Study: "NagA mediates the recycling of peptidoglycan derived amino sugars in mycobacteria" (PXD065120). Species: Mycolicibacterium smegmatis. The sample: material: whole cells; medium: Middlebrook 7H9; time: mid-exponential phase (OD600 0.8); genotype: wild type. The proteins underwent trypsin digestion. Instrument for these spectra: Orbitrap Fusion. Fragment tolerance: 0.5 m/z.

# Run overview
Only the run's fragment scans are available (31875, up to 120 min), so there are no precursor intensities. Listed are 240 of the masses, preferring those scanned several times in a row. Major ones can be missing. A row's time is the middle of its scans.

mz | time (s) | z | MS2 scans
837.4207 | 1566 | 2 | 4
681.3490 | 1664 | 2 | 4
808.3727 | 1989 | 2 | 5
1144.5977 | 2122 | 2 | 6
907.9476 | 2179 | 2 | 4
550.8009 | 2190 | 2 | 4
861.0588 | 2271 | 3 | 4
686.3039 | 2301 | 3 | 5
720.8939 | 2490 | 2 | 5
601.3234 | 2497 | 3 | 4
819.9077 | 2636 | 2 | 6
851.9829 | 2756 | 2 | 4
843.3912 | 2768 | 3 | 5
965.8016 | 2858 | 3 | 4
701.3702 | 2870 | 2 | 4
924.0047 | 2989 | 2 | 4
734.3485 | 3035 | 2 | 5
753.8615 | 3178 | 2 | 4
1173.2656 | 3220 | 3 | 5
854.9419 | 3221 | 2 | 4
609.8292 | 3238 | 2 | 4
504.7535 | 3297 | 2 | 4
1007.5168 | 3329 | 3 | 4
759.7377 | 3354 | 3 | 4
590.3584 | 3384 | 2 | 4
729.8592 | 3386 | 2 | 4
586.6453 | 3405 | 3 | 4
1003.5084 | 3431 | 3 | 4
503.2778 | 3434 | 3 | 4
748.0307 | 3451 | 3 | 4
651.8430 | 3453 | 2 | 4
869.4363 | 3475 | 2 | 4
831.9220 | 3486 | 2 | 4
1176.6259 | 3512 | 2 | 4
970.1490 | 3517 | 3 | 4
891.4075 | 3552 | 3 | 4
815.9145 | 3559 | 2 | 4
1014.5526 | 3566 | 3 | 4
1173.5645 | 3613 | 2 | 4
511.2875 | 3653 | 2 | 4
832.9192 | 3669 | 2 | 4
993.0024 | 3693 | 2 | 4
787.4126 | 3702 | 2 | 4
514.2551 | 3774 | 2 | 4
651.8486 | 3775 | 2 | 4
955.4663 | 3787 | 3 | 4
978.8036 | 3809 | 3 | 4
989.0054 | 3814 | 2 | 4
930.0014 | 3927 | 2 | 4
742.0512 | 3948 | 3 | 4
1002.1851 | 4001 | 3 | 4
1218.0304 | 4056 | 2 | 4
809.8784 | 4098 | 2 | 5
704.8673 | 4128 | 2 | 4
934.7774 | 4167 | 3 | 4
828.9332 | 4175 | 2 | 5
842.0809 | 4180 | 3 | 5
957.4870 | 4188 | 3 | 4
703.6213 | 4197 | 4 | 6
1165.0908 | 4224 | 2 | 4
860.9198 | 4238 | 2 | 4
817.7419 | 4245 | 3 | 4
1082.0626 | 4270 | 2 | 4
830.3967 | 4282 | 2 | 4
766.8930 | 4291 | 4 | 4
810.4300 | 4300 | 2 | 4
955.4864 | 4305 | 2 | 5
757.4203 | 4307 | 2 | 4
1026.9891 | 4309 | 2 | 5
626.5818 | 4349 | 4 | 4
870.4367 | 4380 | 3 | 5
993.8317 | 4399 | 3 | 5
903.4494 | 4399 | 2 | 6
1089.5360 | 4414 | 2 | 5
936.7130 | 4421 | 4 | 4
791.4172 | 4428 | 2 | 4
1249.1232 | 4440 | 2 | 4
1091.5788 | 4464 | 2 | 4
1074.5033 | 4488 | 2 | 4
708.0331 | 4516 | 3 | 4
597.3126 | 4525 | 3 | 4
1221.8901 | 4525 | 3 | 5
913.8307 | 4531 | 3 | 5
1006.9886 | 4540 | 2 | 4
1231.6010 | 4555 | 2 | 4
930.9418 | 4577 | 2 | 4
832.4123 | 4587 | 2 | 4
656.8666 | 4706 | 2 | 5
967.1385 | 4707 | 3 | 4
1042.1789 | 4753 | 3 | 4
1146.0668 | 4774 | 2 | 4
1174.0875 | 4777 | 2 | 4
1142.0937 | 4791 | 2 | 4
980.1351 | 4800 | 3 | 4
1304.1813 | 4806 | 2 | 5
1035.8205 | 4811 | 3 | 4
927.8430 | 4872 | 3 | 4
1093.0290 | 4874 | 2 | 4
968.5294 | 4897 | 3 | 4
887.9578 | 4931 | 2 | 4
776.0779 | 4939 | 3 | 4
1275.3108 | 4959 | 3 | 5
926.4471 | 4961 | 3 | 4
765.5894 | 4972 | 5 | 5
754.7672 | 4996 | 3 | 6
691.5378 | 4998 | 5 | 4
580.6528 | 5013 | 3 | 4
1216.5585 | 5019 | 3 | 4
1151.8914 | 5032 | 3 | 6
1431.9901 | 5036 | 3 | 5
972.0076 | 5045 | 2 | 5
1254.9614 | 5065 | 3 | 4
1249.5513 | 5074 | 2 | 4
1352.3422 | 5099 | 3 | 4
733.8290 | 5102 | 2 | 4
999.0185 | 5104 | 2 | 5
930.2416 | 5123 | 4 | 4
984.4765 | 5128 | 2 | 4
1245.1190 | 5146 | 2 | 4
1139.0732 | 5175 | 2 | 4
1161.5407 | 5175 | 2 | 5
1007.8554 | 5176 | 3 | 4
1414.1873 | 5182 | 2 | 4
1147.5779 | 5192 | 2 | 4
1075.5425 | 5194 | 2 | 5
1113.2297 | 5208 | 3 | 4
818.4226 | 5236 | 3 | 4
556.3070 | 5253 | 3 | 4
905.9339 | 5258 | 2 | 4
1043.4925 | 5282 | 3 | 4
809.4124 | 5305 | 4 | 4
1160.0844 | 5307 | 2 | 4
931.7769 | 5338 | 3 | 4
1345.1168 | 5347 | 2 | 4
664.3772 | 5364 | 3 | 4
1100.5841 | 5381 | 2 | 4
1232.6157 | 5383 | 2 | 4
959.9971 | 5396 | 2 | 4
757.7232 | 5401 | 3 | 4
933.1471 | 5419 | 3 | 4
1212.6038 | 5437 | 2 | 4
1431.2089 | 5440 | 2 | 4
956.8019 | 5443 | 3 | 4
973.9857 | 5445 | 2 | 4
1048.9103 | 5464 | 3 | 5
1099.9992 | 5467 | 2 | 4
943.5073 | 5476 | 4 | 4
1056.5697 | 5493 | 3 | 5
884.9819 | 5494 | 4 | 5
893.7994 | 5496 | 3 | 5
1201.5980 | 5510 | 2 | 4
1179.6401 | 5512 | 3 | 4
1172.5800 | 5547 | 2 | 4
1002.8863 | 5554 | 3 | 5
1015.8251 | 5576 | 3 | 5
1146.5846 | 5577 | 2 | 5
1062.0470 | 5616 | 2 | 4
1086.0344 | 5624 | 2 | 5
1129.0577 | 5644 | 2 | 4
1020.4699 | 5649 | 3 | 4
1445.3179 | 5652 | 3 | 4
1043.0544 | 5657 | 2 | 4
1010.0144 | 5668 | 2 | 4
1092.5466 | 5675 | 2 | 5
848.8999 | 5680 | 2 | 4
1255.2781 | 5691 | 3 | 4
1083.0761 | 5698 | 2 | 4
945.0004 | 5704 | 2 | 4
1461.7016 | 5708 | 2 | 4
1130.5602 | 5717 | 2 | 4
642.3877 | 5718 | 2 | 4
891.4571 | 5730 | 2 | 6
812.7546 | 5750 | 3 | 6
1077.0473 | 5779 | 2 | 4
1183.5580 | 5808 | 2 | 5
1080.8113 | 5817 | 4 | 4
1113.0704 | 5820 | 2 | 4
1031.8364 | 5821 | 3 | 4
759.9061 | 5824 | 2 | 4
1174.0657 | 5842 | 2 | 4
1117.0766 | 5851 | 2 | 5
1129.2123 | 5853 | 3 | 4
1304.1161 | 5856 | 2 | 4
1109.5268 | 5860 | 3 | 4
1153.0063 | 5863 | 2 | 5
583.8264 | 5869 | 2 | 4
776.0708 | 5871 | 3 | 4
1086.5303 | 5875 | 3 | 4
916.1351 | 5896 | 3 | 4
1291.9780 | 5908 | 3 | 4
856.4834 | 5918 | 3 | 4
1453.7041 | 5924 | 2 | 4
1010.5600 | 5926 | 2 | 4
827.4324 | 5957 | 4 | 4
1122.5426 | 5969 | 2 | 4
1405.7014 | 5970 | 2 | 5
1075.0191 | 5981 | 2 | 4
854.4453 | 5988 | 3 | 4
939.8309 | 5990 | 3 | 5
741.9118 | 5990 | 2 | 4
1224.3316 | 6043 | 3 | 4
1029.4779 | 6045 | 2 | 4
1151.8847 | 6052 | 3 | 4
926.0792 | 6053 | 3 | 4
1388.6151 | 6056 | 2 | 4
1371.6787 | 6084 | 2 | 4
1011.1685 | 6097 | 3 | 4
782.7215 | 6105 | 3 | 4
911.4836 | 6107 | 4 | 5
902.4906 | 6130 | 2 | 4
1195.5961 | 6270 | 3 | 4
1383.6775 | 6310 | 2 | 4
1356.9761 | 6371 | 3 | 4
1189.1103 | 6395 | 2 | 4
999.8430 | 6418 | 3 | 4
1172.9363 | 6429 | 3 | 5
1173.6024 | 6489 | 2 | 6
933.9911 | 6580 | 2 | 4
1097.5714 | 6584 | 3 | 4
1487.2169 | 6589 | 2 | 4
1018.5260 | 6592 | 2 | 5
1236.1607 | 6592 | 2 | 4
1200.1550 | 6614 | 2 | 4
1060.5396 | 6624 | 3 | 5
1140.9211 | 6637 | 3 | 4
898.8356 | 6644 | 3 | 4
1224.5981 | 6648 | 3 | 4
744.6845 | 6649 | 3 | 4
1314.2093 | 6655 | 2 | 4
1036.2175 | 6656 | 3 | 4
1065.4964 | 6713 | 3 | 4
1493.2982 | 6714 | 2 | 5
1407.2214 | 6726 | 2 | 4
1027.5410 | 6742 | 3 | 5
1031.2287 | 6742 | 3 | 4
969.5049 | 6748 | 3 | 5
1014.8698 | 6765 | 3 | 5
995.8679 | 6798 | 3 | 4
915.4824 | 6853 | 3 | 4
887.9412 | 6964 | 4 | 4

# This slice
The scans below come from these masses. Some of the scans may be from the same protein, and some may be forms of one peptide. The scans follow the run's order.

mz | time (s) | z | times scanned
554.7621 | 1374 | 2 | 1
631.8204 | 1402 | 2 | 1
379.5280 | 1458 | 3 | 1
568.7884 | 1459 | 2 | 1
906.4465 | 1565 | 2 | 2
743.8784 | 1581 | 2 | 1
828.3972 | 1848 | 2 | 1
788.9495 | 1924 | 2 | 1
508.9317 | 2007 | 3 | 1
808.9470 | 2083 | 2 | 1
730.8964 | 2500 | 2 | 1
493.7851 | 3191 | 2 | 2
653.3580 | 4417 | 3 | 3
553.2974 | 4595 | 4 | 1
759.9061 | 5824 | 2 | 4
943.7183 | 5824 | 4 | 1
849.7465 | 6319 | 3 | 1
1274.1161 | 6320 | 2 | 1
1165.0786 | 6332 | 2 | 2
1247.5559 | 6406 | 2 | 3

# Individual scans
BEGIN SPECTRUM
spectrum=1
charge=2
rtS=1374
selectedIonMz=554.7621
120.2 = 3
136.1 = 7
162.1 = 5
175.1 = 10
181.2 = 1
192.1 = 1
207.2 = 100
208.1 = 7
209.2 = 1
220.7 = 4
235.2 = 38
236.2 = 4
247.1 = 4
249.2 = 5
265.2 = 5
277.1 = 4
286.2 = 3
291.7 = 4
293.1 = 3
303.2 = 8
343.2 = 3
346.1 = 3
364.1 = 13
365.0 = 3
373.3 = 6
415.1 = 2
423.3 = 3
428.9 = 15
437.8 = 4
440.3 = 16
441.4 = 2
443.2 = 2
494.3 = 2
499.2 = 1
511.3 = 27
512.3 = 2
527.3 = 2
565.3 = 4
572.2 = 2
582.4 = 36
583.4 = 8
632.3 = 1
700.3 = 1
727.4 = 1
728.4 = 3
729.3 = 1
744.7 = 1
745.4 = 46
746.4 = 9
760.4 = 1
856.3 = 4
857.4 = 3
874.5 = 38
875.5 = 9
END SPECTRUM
Leading candidate: SFEYAAHQR, very high, 99%
Protein: Maltokinase (mak, A0R6D9)
Identified fragments:
- 120.2: F immonium
- 136.1: Y immonium
- 175.1: y1
- 207.2: a2
- 235.2: b2
- 286.2: y2-NH3
- 291.7: y5(2+)
- 303.2: y2
- 346.1: b3-H2O
- 364.1: b3
- 365.0: b3+i
- 373.3: y6(2+)
- 423.3: y3-NH3
- 428.9: y7-H2O(2+)
- 437.8: y7(2+)
- 440.3: y3
- 441.4: y3+i
- 511.3: y4
- 512.3: y4+i
- 527.3: b4
- 565.3: y5-NH3
- 582.4: y5
- 583.4: y5+i
- 728.4: y6-NH3
- 729.3: y6-NH3+i
- 745.4: y6
- 746.4: y6+i
- 856.3: y7-H2O
- 874.5: y7
- 875.5: y7+i

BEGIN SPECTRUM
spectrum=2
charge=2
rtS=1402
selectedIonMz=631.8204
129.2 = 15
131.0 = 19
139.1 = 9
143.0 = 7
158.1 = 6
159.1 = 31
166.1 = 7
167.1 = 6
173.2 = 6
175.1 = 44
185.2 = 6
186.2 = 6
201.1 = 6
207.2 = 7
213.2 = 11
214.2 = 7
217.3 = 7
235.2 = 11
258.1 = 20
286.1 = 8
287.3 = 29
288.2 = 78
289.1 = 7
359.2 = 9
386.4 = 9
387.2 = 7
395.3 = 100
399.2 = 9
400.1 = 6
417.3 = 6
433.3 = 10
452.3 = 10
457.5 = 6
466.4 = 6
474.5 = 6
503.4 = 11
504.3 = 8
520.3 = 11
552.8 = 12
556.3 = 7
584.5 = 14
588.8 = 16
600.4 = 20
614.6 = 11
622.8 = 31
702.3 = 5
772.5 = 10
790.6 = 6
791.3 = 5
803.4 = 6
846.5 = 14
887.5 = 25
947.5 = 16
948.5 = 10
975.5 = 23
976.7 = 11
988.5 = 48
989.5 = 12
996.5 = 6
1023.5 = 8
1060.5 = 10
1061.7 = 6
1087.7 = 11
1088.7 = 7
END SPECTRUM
Leading candidate: SAVTDSEREIR, very high, 99%
Protein: Tryptophan--tRNA ligase (trpS, A0QSZ6)
Identified fragments:
- 131.0: a2
- 158.1: y1-NH3
- 159.1: b2
- 175.1: y1
- 258.1: b3
- 288.2: y2
- 359.2: b4
- 386.4: y6-H2O(2+)
- 395.3: y6(2+)
- 399.2: y3-H2O
- 417.3: y3
- 503.4: y8(2+)
- 552.8: y9(2+)
- 556.3: y4-NH3
- 622.8: precursor-H2O(2+)
- 702.3: y5
- 772.5: y6-NH3
- 846.5: b8
- 887.5: y7-NH3
- 947.5: a9
- 975.5: b9
- 976.7: b9+i
- 988.5: y8-NH3
- 989.5: y8-NH3+i
- 1060.5: a10

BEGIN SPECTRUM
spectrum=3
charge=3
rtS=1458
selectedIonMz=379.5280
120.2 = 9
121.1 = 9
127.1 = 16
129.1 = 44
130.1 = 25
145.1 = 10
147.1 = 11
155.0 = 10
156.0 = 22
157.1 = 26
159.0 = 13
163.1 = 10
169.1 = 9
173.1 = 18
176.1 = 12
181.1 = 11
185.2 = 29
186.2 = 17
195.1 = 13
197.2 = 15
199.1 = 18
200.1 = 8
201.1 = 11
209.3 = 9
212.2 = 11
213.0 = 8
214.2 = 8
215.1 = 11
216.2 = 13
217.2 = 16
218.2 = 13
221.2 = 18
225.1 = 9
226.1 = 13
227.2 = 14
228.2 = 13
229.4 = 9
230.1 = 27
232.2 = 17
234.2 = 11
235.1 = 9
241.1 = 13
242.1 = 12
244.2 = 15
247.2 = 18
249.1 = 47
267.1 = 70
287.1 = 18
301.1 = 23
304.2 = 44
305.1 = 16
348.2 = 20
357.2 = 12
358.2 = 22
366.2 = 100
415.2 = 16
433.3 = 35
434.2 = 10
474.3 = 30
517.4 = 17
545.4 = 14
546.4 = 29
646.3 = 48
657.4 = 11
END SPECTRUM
Leading candidate: EHVPQIEER, very high, 99%
Protein: Maltokinase (mak, A0R6D9)
Identified fragments:
- 157.1: y1-H2O
- 232.2: b4(2+)
- 249.1: b2-H2O
- 267.1: b2
- 304.2: y2
- 348.2: b3-H2O
- 366.2: b3
- 415.2: y3-H2O
- 433.3: y3
- 434.2: y3+i
- 546.4: y4

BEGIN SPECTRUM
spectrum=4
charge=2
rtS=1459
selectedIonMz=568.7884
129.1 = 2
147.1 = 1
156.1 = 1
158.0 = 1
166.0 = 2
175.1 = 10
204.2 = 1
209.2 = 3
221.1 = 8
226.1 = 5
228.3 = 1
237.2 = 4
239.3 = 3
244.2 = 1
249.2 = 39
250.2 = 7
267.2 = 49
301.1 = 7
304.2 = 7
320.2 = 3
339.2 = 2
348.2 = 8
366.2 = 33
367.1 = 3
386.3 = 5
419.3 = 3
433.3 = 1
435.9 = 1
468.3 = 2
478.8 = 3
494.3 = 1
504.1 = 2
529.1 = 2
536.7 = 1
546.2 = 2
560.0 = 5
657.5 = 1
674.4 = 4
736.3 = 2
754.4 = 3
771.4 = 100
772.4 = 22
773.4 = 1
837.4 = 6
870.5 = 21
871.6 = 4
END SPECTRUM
Same neutral mass as scan 3, in a different charge state and at about the same time. Recurring here: that scan's b2, b3, y2, y3 and y4.
Leading candidate: EHVPQIEER, very high, 99%
Protein: Maltokinase (mak, A0R6D9)
Identified fragments:
- 175.1: y1
- 239.3: a2
- 249.2: b2-H2O
- 267.2: b2
- 304.2: y2
- 348.2: b3-H2O
- 366.2: b3
- 367.1: b3+i
- 386.3: y6(2+)
- 433.3: y3
- 546.2: y4
- 674.4: y5
- 754.4: y6-NH3
- 771.4: y6
- 772.4: y6+i
- 870.5: y7
- 871.6: y7+i

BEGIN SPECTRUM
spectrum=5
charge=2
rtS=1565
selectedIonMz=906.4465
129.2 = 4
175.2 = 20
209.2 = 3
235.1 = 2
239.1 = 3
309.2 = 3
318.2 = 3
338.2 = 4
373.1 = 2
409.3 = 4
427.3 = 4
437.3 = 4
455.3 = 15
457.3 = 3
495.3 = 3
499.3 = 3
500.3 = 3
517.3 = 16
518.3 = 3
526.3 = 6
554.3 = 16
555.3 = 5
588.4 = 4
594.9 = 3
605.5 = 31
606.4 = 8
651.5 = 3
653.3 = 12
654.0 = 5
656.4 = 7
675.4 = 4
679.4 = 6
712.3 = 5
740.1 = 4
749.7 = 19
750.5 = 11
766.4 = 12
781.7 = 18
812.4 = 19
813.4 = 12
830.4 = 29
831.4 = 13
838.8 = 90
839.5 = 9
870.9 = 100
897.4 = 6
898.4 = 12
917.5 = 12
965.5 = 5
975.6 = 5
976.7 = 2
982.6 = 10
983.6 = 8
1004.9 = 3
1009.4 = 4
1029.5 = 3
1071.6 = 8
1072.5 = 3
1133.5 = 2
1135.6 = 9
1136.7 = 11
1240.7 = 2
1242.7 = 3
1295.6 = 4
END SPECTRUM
Leading candidate: SETHVVITDPTDGERR, very high, 99%
Protein: Phosphoenolpyruvate transferase (fbiA, A0QTG2)
Identified fragments:
- 175.2: y1
- 318.2: b3
- 427.3: a4
- 437.3: b4-H2O
- 455.3: b4
- 499.3: y4-H2O
- 500.3: y4-NH3
- 517.3: y4
- 518.3: y4+i
- 526.3: a5
- 554.3: b5
- 555.3: b5+i
- 653.3: b6
- 679.4: y12(2+)
- 766.4: b7
- 812.4: y7-H2O
- 830.4: y7
- 831.4: y7+i
- 839.5: a8
- 898.4: precursor-NH3(2+)
- 965.5: b9-NH3
- 982.6: b9
- 983.6: b9+i
- 1029.5: y9-NH3
- 1240.7: y11-H2O
- 1295.6: b12

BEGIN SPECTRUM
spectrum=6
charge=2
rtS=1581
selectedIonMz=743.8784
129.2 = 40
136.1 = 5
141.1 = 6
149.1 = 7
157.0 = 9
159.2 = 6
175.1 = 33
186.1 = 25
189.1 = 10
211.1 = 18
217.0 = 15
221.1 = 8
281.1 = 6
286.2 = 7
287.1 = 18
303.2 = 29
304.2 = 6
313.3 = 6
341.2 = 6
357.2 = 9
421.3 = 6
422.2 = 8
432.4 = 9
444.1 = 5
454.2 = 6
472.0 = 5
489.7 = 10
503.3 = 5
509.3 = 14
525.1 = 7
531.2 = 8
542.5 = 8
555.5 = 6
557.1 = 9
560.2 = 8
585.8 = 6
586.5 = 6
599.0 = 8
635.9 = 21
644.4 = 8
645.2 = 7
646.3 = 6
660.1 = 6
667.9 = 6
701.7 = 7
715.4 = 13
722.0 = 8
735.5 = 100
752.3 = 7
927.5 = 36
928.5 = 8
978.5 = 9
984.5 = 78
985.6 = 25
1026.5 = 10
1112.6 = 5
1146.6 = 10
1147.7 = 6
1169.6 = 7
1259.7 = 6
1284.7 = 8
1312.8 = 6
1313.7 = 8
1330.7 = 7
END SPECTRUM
Leading candidate: SETGKGPDALVEQR, very high, 99%
Protein: Enoyl-CoA hydratase EchA19 (echA19, A0R4Q3)
Identified fragments:
- 175.1: y1
- 189.1: a2
- 217.0: b2
- 286.2: y2-NH3
- 303.2: y2
- 357.2: b4-H2O
- 422.2: b9(2+)
- 432.4: y3
- 503.3: b5
- 531.2: y4
- 557.1: y10(2+)
- 560.2: b6
- 635.9: y12(2+)
- 644.4: y5
- 715.4: y6
- 927.5: y8
- 984.5: y9
- 985.6: y9+i
- 1112.6: y10
- 1169.6: y11
- 1284.7: a13
- 1312.8: b13

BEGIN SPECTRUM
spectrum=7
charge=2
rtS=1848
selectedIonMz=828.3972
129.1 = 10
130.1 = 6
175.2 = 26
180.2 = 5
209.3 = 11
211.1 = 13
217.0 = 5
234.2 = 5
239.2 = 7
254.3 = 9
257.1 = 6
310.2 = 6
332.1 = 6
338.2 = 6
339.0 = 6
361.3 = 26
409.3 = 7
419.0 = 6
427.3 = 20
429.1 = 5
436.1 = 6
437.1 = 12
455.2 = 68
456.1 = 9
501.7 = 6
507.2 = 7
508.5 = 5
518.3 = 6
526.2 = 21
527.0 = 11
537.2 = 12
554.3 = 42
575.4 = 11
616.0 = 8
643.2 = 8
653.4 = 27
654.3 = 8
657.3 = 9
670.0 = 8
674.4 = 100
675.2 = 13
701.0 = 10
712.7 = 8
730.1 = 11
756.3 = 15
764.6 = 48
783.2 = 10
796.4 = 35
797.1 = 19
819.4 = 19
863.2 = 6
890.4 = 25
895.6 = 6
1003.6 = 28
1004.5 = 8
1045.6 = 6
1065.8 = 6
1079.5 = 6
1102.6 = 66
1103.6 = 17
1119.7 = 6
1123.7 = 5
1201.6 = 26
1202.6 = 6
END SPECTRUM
Compared with scan 5, the neutral mass is about 156.10 Da lighter. The peaks in common include scan 5's b4, b5, b6 and y1. Moved by the same mass: that scan's y4 to 361.3 (y3 here), y7 to 674.4 (y6 here).
Leading candidate: SETHVVITDPTDGER, very high, 99%
Protein: Phosphoenolpyruvate transferase (fbiA, A0QTG2)
Identified fragments:
- 175.2: y1
- 217.0: b2
- 361.3: y3
- 427.3: a4
- 437.1: b4-H2O
- 455.2: b4
- 456.1: b4+i
- 526.2: a5
- 537.2: b5-NH3
- 554.3: b5
- 653.4: b6
- 654.3: b6+i
- 657.3: y6-NH3
- 670.0: y12(2+)
- 674.4: y6
- 675.2: y6+i
- 819.4: precursor-H2O(2+)
- 890.4: y8
- 1003.6: y9
- 1004.5: y9+i
- 1079.5: b10
- 1102.6: y10
- 1103.6: y10+i
- 1201.6: y11
- 1202.6: y11+i

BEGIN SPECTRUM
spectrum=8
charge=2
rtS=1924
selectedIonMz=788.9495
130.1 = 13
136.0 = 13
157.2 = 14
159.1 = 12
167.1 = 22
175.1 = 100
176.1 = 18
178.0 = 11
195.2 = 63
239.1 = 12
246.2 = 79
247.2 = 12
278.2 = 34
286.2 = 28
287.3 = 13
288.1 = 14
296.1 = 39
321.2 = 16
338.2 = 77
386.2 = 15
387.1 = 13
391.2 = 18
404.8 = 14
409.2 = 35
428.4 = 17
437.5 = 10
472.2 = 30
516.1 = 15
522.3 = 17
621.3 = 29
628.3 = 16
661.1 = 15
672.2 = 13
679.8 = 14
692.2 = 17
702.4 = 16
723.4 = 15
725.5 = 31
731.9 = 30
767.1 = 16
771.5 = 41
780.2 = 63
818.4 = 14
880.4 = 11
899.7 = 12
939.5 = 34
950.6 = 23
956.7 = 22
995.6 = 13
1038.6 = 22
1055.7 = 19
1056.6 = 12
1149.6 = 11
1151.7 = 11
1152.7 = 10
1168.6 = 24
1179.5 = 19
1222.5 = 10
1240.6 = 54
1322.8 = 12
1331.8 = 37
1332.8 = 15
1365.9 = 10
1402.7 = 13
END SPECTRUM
Leading candidate: GHTLIVTLNRPEAR, very high, 99%
Protein: Enoyl-CoA hydratase EchA19 (echA19, A0R4Q3)
Identified fragments:
- 157.2: y1-H2O
- 167.1: a2
- 175.1: y1
- 195.2: b2
- 246.2: y2
- 278.2: b3-H2O
- 296.1: b3
- 391.2: b4-H2O
- 409.2: b4
- 428.4: y7(2+)
- 472.2: y4
- 522.3: b5
- 621.3: b6
- 628.3: y5
- 692.2: y12(2+)
- 780.2: precursor-H2O(2+)
- 956.7: y8
- 1038.6: y9-NH3
- 1055.7: y9
- 1056.6: y9+i
- 1151.7: y10-NH3
- 1152.7: y10-NH3+i
- 1168.6: y10
- 1331.8: b12
- 1332.8: b12+i
- 1365.9: y12-NH3
- 1402.7: b13

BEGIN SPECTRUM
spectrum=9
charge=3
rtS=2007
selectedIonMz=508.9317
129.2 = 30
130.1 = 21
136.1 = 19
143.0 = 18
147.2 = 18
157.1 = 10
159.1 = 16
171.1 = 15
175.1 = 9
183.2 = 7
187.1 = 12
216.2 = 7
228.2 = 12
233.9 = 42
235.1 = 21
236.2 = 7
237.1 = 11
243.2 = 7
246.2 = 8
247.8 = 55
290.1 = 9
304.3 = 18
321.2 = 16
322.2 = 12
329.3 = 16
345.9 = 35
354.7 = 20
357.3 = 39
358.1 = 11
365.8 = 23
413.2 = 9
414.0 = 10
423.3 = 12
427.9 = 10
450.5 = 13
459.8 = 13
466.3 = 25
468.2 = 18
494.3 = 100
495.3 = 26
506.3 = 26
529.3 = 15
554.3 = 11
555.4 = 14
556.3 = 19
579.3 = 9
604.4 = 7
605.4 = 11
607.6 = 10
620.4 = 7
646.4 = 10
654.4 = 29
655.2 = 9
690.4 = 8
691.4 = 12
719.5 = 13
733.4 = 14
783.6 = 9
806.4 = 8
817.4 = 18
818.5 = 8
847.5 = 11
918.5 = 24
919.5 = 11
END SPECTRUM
Leading candidate: RSLHLTYGEFSSK, very high, 99%
Protein: Phosphoserine aminotransferase (serC, A0R429)
Identified fragments:
- 129.2: a1 or y1-H2O
- 136.1: Y immonium
- 147.2: y1
- 247.8: b4(2+)
- 321.2: y3
- 329.3: a3
- 345.9: b6-H2O(2+)
- 354.7: b6(2+)
- 357.3: b3
- 358.1: b3+i
- 459.8: y8(2+)
- 468.2: y4
- 494.3: b4
- 495.3: b4+i
- 529.3: b9(2+)
- 579.3: y5-H2O
- 646.4: b11(2+)
- 654.4: y6
- 655.2: y6+i
- 817.4: y7
- 818.5: y7+i
- 918.5: y8
- 919.5: y8+i

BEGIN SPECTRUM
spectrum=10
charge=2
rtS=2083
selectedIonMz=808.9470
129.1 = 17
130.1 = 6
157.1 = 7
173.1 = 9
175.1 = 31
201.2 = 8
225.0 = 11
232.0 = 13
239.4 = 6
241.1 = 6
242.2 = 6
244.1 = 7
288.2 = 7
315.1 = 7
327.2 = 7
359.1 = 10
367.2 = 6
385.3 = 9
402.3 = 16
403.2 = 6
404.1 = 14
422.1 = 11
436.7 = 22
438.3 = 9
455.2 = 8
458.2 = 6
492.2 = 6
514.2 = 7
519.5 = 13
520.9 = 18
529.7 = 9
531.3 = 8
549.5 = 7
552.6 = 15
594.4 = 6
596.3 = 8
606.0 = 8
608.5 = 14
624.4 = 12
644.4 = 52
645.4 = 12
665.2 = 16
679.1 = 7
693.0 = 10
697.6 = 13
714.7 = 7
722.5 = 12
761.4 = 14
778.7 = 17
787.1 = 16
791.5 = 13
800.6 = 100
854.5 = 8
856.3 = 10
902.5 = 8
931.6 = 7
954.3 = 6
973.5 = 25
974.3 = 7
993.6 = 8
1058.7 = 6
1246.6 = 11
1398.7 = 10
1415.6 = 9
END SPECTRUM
Leading candidate: RITPGVHPDIELNR, very high, 99%
Protein: Maltokinase (mak, A0R6D9)
Identified fragments:
- 129.1: a1
- 157.1: y1-H2O
- 175.1: y1
- 242.2: a2
- 402.3: y3
- 514.2: y4-NH3
- 531.3: y4
- 596.3: a6
- 608.5: b11(2+)
- 624.4: b6
- 644.4: y5
- 645.4: y5+i
- 761.4: b7
- 856.3: y7
- 973.5: b9
- 974.3: b9+i
- 993.6: y8
- 1058.7: a10
- 1246.6: y11

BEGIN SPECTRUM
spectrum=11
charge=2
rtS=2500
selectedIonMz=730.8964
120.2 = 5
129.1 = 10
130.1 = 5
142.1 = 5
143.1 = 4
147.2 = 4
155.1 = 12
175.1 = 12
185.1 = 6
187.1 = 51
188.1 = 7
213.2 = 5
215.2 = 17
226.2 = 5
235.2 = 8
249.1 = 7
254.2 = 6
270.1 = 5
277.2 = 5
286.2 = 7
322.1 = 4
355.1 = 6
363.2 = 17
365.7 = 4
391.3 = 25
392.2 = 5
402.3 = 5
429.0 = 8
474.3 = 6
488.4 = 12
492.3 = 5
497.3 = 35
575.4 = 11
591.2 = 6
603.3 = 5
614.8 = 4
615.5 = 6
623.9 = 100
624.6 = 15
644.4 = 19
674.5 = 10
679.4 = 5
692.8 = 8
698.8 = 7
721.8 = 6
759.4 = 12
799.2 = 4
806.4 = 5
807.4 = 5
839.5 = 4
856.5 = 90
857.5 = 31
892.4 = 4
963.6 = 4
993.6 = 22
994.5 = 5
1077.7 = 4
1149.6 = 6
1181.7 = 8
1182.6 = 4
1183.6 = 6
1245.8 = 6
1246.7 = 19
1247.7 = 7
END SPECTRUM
Against scan 10, this peptide measures about 156.10 Da lighter. Shared peaks include scan 10's y1, y3, y5, y7, y8 and y11.
Leading candidate: ITPGVHPDIELNR, very high, 99%
Protein: Maltokinase (mak, A0R6D9)
Identified fragments:
- 175.1: y1
- 187.1: a2
- 215.2: b2
- 402.3: y3
- 429.0: y7(2+)
- 488.4: y8-H2O(2+)
- 497.3: y8(2+)
- 575.4: y10(2+)
- 623.9: y11(2+)
- 644.4: y5
- 674.5: y12(2+)
- 759.4: y6
- 839.5: y7-NH3
- 856.5: y7
- 857.5: y7+i
- 993.6: y8
- 994.5: y8+i
- 1149.6: y10
- 1246.7: y11
- 1247.7: y11+i

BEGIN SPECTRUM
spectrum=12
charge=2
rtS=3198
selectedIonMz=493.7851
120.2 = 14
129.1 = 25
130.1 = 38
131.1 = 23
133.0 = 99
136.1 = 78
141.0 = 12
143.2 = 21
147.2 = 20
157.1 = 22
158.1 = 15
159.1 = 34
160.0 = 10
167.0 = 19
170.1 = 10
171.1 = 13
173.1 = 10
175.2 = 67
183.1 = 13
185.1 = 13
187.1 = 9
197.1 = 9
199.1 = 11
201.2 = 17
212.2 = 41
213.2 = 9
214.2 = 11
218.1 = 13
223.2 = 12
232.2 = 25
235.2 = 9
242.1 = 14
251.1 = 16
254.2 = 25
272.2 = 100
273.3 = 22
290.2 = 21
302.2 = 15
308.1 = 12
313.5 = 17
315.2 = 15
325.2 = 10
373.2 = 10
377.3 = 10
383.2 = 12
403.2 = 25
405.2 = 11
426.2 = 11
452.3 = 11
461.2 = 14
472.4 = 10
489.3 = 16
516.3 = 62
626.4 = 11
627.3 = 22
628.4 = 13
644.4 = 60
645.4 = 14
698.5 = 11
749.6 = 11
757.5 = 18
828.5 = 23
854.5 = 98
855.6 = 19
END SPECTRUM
Leading candidate: ASALQILDR, very high, 99%
Protein: biotin carboxylase (MSMEG_4716, A0R1D8)
Identified fragments:
- 141.0: b2-H2O
- 159.1: b2
- 175.2: y1
- 212.2: b3-H2O
- 272.2: y2-H2O
- 290.2: y2
- 325.2: b4-H2O
- 403.2: y3
- 516.3: y4
- 626.4: y5-H2O
- 644.4: y5
- 645.4: y5+i
- 757.5: y6
- 828.5: y7

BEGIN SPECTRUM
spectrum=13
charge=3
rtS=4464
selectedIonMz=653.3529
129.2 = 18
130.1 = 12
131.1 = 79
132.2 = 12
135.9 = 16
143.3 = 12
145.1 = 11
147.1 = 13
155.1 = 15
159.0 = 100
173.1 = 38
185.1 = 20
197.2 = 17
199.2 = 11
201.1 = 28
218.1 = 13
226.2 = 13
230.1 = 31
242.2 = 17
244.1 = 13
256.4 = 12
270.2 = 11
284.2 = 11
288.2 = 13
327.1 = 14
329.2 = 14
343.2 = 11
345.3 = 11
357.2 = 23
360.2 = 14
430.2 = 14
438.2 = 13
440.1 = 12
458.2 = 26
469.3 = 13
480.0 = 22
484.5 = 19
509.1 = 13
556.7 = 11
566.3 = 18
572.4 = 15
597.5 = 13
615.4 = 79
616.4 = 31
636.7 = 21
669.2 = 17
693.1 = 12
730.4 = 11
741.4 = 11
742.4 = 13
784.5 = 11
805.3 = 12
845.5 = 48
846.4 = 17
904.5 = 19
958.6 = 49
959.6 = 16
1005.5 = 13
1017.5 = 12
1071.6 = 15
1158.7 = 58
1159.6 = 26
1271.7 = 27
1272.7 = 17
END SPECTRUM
Leading candidate: SAATDAGLISLLDDPKATAK, very high, 98%
Protein: Tryptophan--tRNA ligase (trpS, A0QSZ6)
Identified fragments:
- 129.2: y1-H2O
- 131.1: a2
- 147.1: y1
- 159.0: b2
- 201.1: y2-NH3
- 218.1: y2
- 230.1: b3
- 480.0: y9(2+)
- 615.4: y6
- 616.4: y6+i
- 636.7: y12(2+)
- 693.1: y13(2+)
- 730.4: y7
- 845.5: y8
- 846.4: y8+i
- 958.6: y9
- 959.6: y9+i
- 1071.6: y10
- 1158.7: y11
- 1159.6: y11+i
- 1271.7: y12
- 1272.7: y12+i

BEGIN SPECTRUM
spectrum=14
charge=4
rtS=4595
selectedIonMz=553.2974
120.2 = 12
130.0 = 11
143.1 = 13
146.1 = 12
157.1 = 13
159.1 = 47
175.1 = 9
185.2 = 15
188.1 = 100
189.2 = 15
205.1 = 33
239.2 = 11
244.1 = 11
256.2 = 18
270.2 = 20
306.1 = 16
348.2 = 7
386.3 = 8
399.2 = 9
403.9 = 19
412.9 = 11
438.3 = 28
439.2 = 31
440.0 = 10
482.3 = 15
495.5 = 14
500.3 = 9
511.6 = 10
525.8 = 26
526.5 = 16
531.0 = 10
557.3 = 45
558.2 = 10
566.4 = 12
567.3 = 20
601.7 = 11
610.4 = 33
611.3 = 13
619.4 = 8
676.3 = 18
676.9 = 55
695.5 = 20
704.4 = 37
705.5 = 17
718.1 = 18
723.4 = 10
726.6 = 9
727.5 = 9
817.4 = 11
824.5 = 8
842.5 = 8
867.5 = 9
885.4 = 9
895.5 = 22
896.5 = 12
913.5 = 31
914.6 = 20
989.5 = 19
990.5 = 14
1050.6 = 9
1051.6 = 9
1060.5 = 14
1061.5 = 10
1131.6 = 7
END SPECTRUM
Leading candidate: VRPEQLTALAAAGDLFGTSHR, very high, 99%
Protein: Phosphoserine aminotransferase (serC, A0R429)
Identified fragments:
- 120.2: F immonium
- 157.1: y1-H2O or y2(2+)
- 175.1: y1
- 239.2: b2-NH3
- 256.2: b2
- 348.2: y10-H2O(3+)
- 399.2: y3
- 412.9: b7(2+)
- 439.2: y13(3+)
- 482.3: b4
- 500.3: y4
- 531.0: y10(2+)
- 557.3: y5
- 558.2: y5+i
- 566.4: y11(2+)
- 601.7: y12(2+)
- 610.4: b5
- 695.5: a6
- 704.4: y6
- 723.4: b6
- 817.4: y7
- 824.5: b7
- 867.5: a8
- 895.5: b8
- 896.5: b8+i
- 989.5: y9
- 990.5: y9+i
- 1060.5: y10
- 1061.5: y10+i
- 1131.6: y11

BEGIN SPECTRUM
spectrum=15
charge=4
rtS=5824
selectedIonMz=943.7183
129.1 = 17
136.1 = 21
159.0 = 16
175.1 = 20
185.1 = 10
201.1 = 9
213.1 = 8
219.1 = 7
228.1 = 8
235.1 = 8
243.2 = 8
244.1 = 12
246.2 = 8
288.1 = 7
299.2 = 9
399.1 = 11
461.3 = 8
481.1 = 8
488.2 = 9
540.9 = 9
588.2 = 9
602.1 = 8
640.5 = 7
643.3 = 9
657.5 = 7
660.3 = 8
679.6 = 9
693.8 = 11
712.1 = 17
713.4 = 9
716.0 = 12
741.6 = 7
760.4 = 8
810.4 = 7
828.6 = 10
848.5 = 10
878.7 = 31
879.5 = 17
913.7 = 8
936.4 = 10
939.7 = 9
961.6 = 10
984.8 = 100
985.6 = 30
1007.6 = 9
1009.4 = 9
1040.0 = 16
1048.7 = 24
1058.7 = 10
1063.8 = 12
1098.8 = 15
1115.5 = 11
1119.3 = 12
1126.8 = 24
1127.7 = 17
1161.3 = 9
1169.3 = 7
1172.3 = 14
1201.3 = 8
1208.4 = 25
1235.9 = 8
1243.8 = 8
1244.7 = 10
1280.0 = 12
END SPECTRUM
Leading candidate: NETWNAKEELAAYGVQPDWFGLGDRDLATHLVR, high, 90%
Protein: Phosphoenolpyruvate transferase (fbiA, A0QTG2)
Identified fragments:
- 136.1: Y immonium
- 159.0: W immonium
- 175.1: y1
- 244.1: b2
- 540.9: y9(2+)
- 712.1: y13(2+)
- 878.7: y15(2+)
- 936.4: y16(2+)
- 984.8: y17(2+)
- 1009.4: b18(2+)
- 1048.7: y18(2+)
- 1126.8: y20(2+)
- 1208.4: y21(2+)
- 1243.8: y22(2+)

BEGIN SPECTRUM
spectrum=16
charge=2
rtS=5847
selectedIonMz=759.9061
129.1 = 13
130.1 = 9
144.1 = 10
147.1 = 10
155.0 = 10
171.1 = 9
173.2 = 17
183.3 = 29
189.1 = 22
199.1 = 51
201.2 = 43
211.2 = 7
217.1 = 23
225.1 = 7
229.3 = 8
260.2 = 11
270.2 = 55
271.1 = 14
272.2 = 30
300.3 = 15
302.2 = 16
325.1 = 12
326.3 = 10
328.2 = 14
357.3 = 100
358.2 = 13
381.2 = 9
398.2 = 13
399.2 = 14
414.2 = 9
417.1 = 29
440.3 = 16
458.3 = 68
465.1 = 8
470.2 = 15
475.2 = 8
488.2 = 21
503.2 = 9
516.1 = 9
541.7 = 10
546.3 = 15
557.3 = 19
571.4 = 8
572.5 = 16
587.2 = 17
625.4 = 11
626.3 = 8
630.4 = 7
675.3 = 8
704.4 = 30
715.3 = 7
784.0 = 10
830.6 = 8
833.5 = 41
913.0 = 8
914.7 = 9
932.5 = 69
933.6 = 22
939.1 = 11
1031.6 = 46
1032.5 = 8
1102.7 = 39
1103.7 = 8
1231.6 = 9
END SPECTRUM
Leading candidate: DTAEAVVEFVTPIK, very high, 99%
Protein: Tryptophan--tRNA ligase (trpS, A0QSZ6)
Identified fragments:
- 129.1: y1-H2O
- 147.1: y1
- 189.1: a2
- 199.1: b2-H2O
- 217.1: b2
- 260.2: y2 or a3
- 270.2: b3-H2O
- 357.3: y3
- 358.2: y3+i
- 399.2: b4-H2O
- 417.1: b4
- 440.3: y4-H2O
- 458.3: y4
- 470.2: b5-H2O
- 488.2: b5
- 557.3: y5
- 587.2: b6
- 704.4: y6
- 833.5: y7
- 932.5: y8
- 933.6: y8+i
- 1031.6: y9
- 1032.5: y9+i
- 1102.7: y10
- 1103.7: y10+i
- 1231.6: y11

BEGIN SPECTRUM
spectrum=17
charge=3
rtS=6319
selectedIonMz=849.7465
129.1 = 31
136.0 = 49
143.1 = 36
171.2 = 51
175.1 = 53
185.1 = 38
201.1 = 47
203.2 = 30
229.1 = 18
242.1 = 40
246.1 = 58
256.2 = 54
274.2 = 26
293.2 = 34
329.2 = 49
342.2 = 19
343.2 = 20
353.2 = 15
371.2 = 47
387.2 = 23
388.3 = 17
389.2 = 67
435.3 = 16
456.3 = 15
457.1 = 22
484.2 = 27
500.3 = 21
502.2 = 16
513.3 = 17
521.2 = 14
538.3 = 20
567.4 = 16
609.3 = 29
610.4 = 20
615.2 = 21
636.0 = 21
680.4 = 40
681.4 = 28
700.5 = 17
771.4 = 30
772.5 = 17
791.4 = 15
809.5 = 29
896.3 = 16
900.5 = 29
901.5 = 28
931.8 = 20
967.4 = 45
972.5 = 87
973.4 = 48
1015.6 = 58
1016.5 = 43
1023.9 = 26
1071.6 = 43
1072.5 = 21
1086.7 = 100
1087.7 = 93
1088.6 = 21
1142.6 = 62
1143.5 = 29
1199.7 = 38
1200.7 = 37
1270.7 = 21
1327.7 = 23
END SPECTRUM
Leading candidate: DSADLLAAYELDKAVYEAAYEAR, very high, 99%
Protein: Maltokinase (mak, A0R6D9)
Identified fragments:
- 136.0: Y immonium
- 175.1: y1
- 185.1: b2-H2O
- 203.2: b2
- 229.1: y2-NH3
- 246.1: y2
- 256.2: b3-H2O
- 274.2: b3
- 389.2: b4
- 484.2: b5-H2O
- 500.3: y13(3+)
- 502.2: b5
- 521.2: y4-NH3
- 538.3: y4
- 609.3: y5
- 615.2: b6
- 636.0: y11(2+)
- 680.4: y6
- 791.4: y7-H2O
- 809.5: y7
- 896.3: y15(2+)
- 931.8: y16(2+)
- 967.4: y17(2+)
- 972.5: y8
- 973.4: y8+i
- 1023.9: y18(2+)
- 1071.6: y9
- 1072.5: y9+i
- 1142.6: y10
- 1143.5: y10+i
- 1270.7: y11

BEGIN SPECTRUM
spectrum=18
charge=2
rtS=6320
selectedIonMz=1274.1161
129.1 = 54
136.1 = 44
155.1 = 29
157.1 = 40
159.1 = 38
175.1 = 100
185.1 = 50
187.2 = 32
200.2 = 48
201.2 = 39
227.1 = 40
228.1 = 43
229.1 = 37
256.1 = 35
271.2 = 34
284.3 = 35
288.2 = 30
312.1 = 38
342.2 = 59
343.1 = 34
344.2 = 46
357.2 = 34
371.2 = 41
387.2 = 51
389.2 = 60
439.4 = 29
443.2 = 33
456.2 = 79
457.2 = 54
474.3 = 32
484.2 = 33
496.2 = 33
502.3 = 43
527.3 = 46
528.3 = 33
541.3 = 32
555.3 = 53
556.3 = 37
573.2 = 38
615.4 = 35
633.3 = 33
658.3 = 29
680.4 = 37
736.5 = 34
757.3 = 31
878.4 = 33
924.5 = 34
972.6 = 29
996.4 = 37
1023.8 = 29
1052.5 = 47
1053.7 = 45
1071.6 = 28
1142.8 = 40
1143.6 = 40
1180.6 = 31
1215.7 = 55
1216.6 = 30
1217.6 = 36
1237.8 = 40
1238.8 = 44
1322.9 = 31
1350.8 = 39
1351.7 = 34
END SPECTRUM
The same neutral mass as scan 17, at another charge and at about the same time. The peaks in common include scan 17's b4, b5, b6, y6, y8, y9, y10 and y18(2+).
Leading candidate: DSADLLAAYELDKAVYEAAYEAR, high, 90%
Protein: Maltokinase (mak, A0R6D9)
Identified fragments:
- 136.1: Y immonium
- 157.1: y1-H2O
- 175.1: y1 or a2
- 185.1: b2-H2O
- 228.1: y2-H2O
- 256.1: b3-H2O
- 371.2: b4-H2O
- 389.2: b4
- 484.2: b5-H2O
- 502.3: b5
- 615.4: b6
- 658.3: a7
- 680.4: y6
- 757.3: b8
- 972.6: y8
- 1023.8: y18(2+)
- 1071.6: y9
- 1142.8: y10

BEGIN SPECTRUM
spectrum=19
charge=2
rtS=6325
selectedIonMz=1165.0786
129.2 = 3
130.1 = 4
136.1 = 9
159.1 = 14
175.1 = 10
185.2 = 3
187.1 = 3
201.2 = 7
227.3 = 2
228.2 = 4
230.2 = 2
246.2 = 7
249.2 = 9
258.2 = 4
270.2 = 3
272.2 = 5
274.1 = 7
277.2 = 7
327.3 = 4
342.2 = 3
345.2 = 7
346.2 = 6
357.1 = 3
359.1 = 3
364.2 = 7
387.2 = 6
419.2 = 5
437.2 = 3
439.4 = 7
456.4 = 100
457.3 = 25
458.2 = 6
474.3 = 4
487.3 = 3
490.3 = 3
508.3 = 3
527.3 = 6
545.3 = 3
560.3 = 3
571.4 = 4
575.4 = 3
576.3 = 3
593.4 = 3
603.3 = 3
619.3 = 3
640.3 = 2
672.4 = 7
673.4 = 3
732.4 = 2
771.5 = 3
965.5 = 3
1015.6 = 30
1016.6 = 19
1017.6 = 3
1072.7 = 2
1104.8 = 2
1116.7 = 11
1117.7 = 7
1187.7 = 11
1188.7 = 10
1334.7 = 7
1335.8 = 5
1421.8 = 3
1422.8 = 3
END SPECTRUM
Leading candidate: LYSWAEASSFATPFVTDPALR, very high, 99%
Protein: Phosphoserine aminotransferase (serC, A0R429)
Identified fragments:
- 136.1: Y immonium
- 159.1: W immonium
- 175.1: y1
- 249.2: a2
- 270.2: y2-H2O
- 277.2: b2
- 342.2: y3-NH3
- 359.1: y3
- 364.2: b3
- 439.4: y4-NH3
- 456.4: y4
- 457.3: y4+i
- 571.4: y5
- 593.4: a5
- 603.3: b5-H2O
- 672.4: y6
- 673.4: y6+i
- 732.4: b6-H2O
- 771.5: y7
- 1015.6: y9
- 1016.6: y9+i
- 1116.7: y10
- 1117.7: y10+i
- 1187.7: y11
- 1188.7: y11+i
- 1334.7: y12
- 1335.8: y12+i
- 1421.8: y13

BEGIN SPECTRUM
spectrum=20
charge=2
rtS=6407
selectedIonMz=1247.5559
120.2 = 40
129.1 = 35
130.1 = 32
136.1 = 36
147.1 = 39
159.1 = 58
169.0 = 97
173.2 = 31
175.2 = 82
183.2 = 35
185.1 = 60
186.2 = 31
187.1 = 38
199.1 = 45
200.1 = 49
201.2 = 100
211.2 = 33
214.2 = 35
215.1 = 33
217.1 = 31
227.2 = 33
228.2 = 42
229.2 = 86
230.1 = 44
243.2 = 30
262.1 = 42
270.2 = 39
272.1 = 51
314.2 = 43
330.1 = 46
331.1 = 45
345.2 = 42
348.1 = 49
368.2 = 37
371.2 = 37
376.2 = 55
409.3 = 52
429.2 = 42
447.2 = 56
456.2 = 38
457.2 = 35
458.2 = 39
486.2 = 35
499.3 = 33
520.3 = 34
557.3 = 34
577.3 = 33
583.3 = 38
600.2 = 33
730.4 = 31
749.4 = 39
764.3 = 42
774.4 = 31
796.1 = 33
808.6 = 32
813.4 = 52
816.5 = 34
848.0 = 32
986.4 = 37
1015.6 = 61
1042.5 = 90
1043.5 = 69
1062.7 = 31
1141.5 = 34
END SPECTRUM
Leading candidate: DLFAEGDLYAEEVGGDFAGEAYR, high, 90%
Protein: Maltokinase (mak, A0R6D9)
Identified fragments:
- 120.2: F immonium
- 136.1: Y immonium
- 175.2: y1
- 201.2: a2
- 211.2: b2-H2O
- 229.2: b2
- 376.2: b3
- 409.3: y3
- 447.2: b4
- 730.4: b7-H2O
- 813.4: y7
- 1042.5: y10
- 1043.5: y10+i
- 1141.5: y11

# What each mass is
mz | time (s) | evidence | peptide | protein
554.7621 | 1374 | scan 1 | SFEYAAHQR | mak
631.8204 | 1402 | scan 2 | SAVTDSEREIR | trpS
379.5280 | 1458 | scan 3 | EHVPQIEER | mak
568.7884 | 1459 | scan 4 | EHVPQIEER | mak
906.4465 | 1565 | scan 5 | SETHVVITDPTDGERR | fbiA
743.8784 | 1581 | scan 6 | SETGKGPDALVEQR | echA19
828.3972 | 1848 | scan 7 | SETHVVITDPTDGER | fbiA
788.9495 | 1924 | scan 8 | GHTLIVTLNRPEAR | echA19
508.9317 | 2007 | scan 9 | RSLHLTYGEFSSK | serC
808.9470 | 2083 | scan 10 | RITPGVHPDIELNR | mak
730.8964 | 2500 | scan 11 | ITPGVHPDIELNR | mak
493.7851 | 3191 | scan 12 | ASALQILDR | biotin carboxylase (A0R1D8)
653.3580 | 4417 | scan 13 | SAATDAGLISLLDDPKATAK | trpS
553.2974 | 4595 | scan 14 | VRPEQLTALAAAGDLFGTSHR | serC
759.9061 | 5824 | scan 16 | DTAEAVVEFVTPIK | trpS
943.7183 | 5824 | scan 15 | NETWNAKEELAAYGVQPDWFGLGDRDLATHLVR | fbiA
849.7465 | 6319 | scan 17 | DSADLLAAYELDKAVYEAAYEAR | mak
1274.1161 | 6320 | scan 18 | DSADLLAAYELDKAVYEAAYEAR | mak
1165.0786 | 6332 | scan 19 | LYSWAEASSFATPFVTDPALR | serC
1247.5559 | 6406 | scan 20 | DLFAEGDLYAEEVGGDFAGEAYR | mak

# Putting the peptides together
- Scans 1, 3, 4, 10, 11, 17, 18 and 20: 6 peptides of Maltokinase (mak, A0R6D9). These scans cover residues 149-162, 213-235, 279-287, 349-357 and 401-423 of its 441 residues.
- Scans 2, 13 and 16: 3 peptides of Tryptophan--tRNA ligase (trpS, A0QSZ6). These scans cover residues 204-223, 227-237 and 279-292 of its 338 residues.
- Scans 5, 7 and 15: 3 peptides of Phosphoenolpyruvate transferase (fbiA, A0QTG2). These scans cover residues 79-111 and 146-161 of its 327 residues.
- Scans 6 and 8: 2 peptides of Enoyl-CoA hydratase EchA19 (echA19, A0R4Q3). These scans cover residues 2-29 of its 266 residues.
- Scans 9, 14 and 19: 3 peptides of Phosphoserine aminotransferase (serC, A0R429). These scans cover residues 24-44, 93-105 and 282-302 of its 370 residues.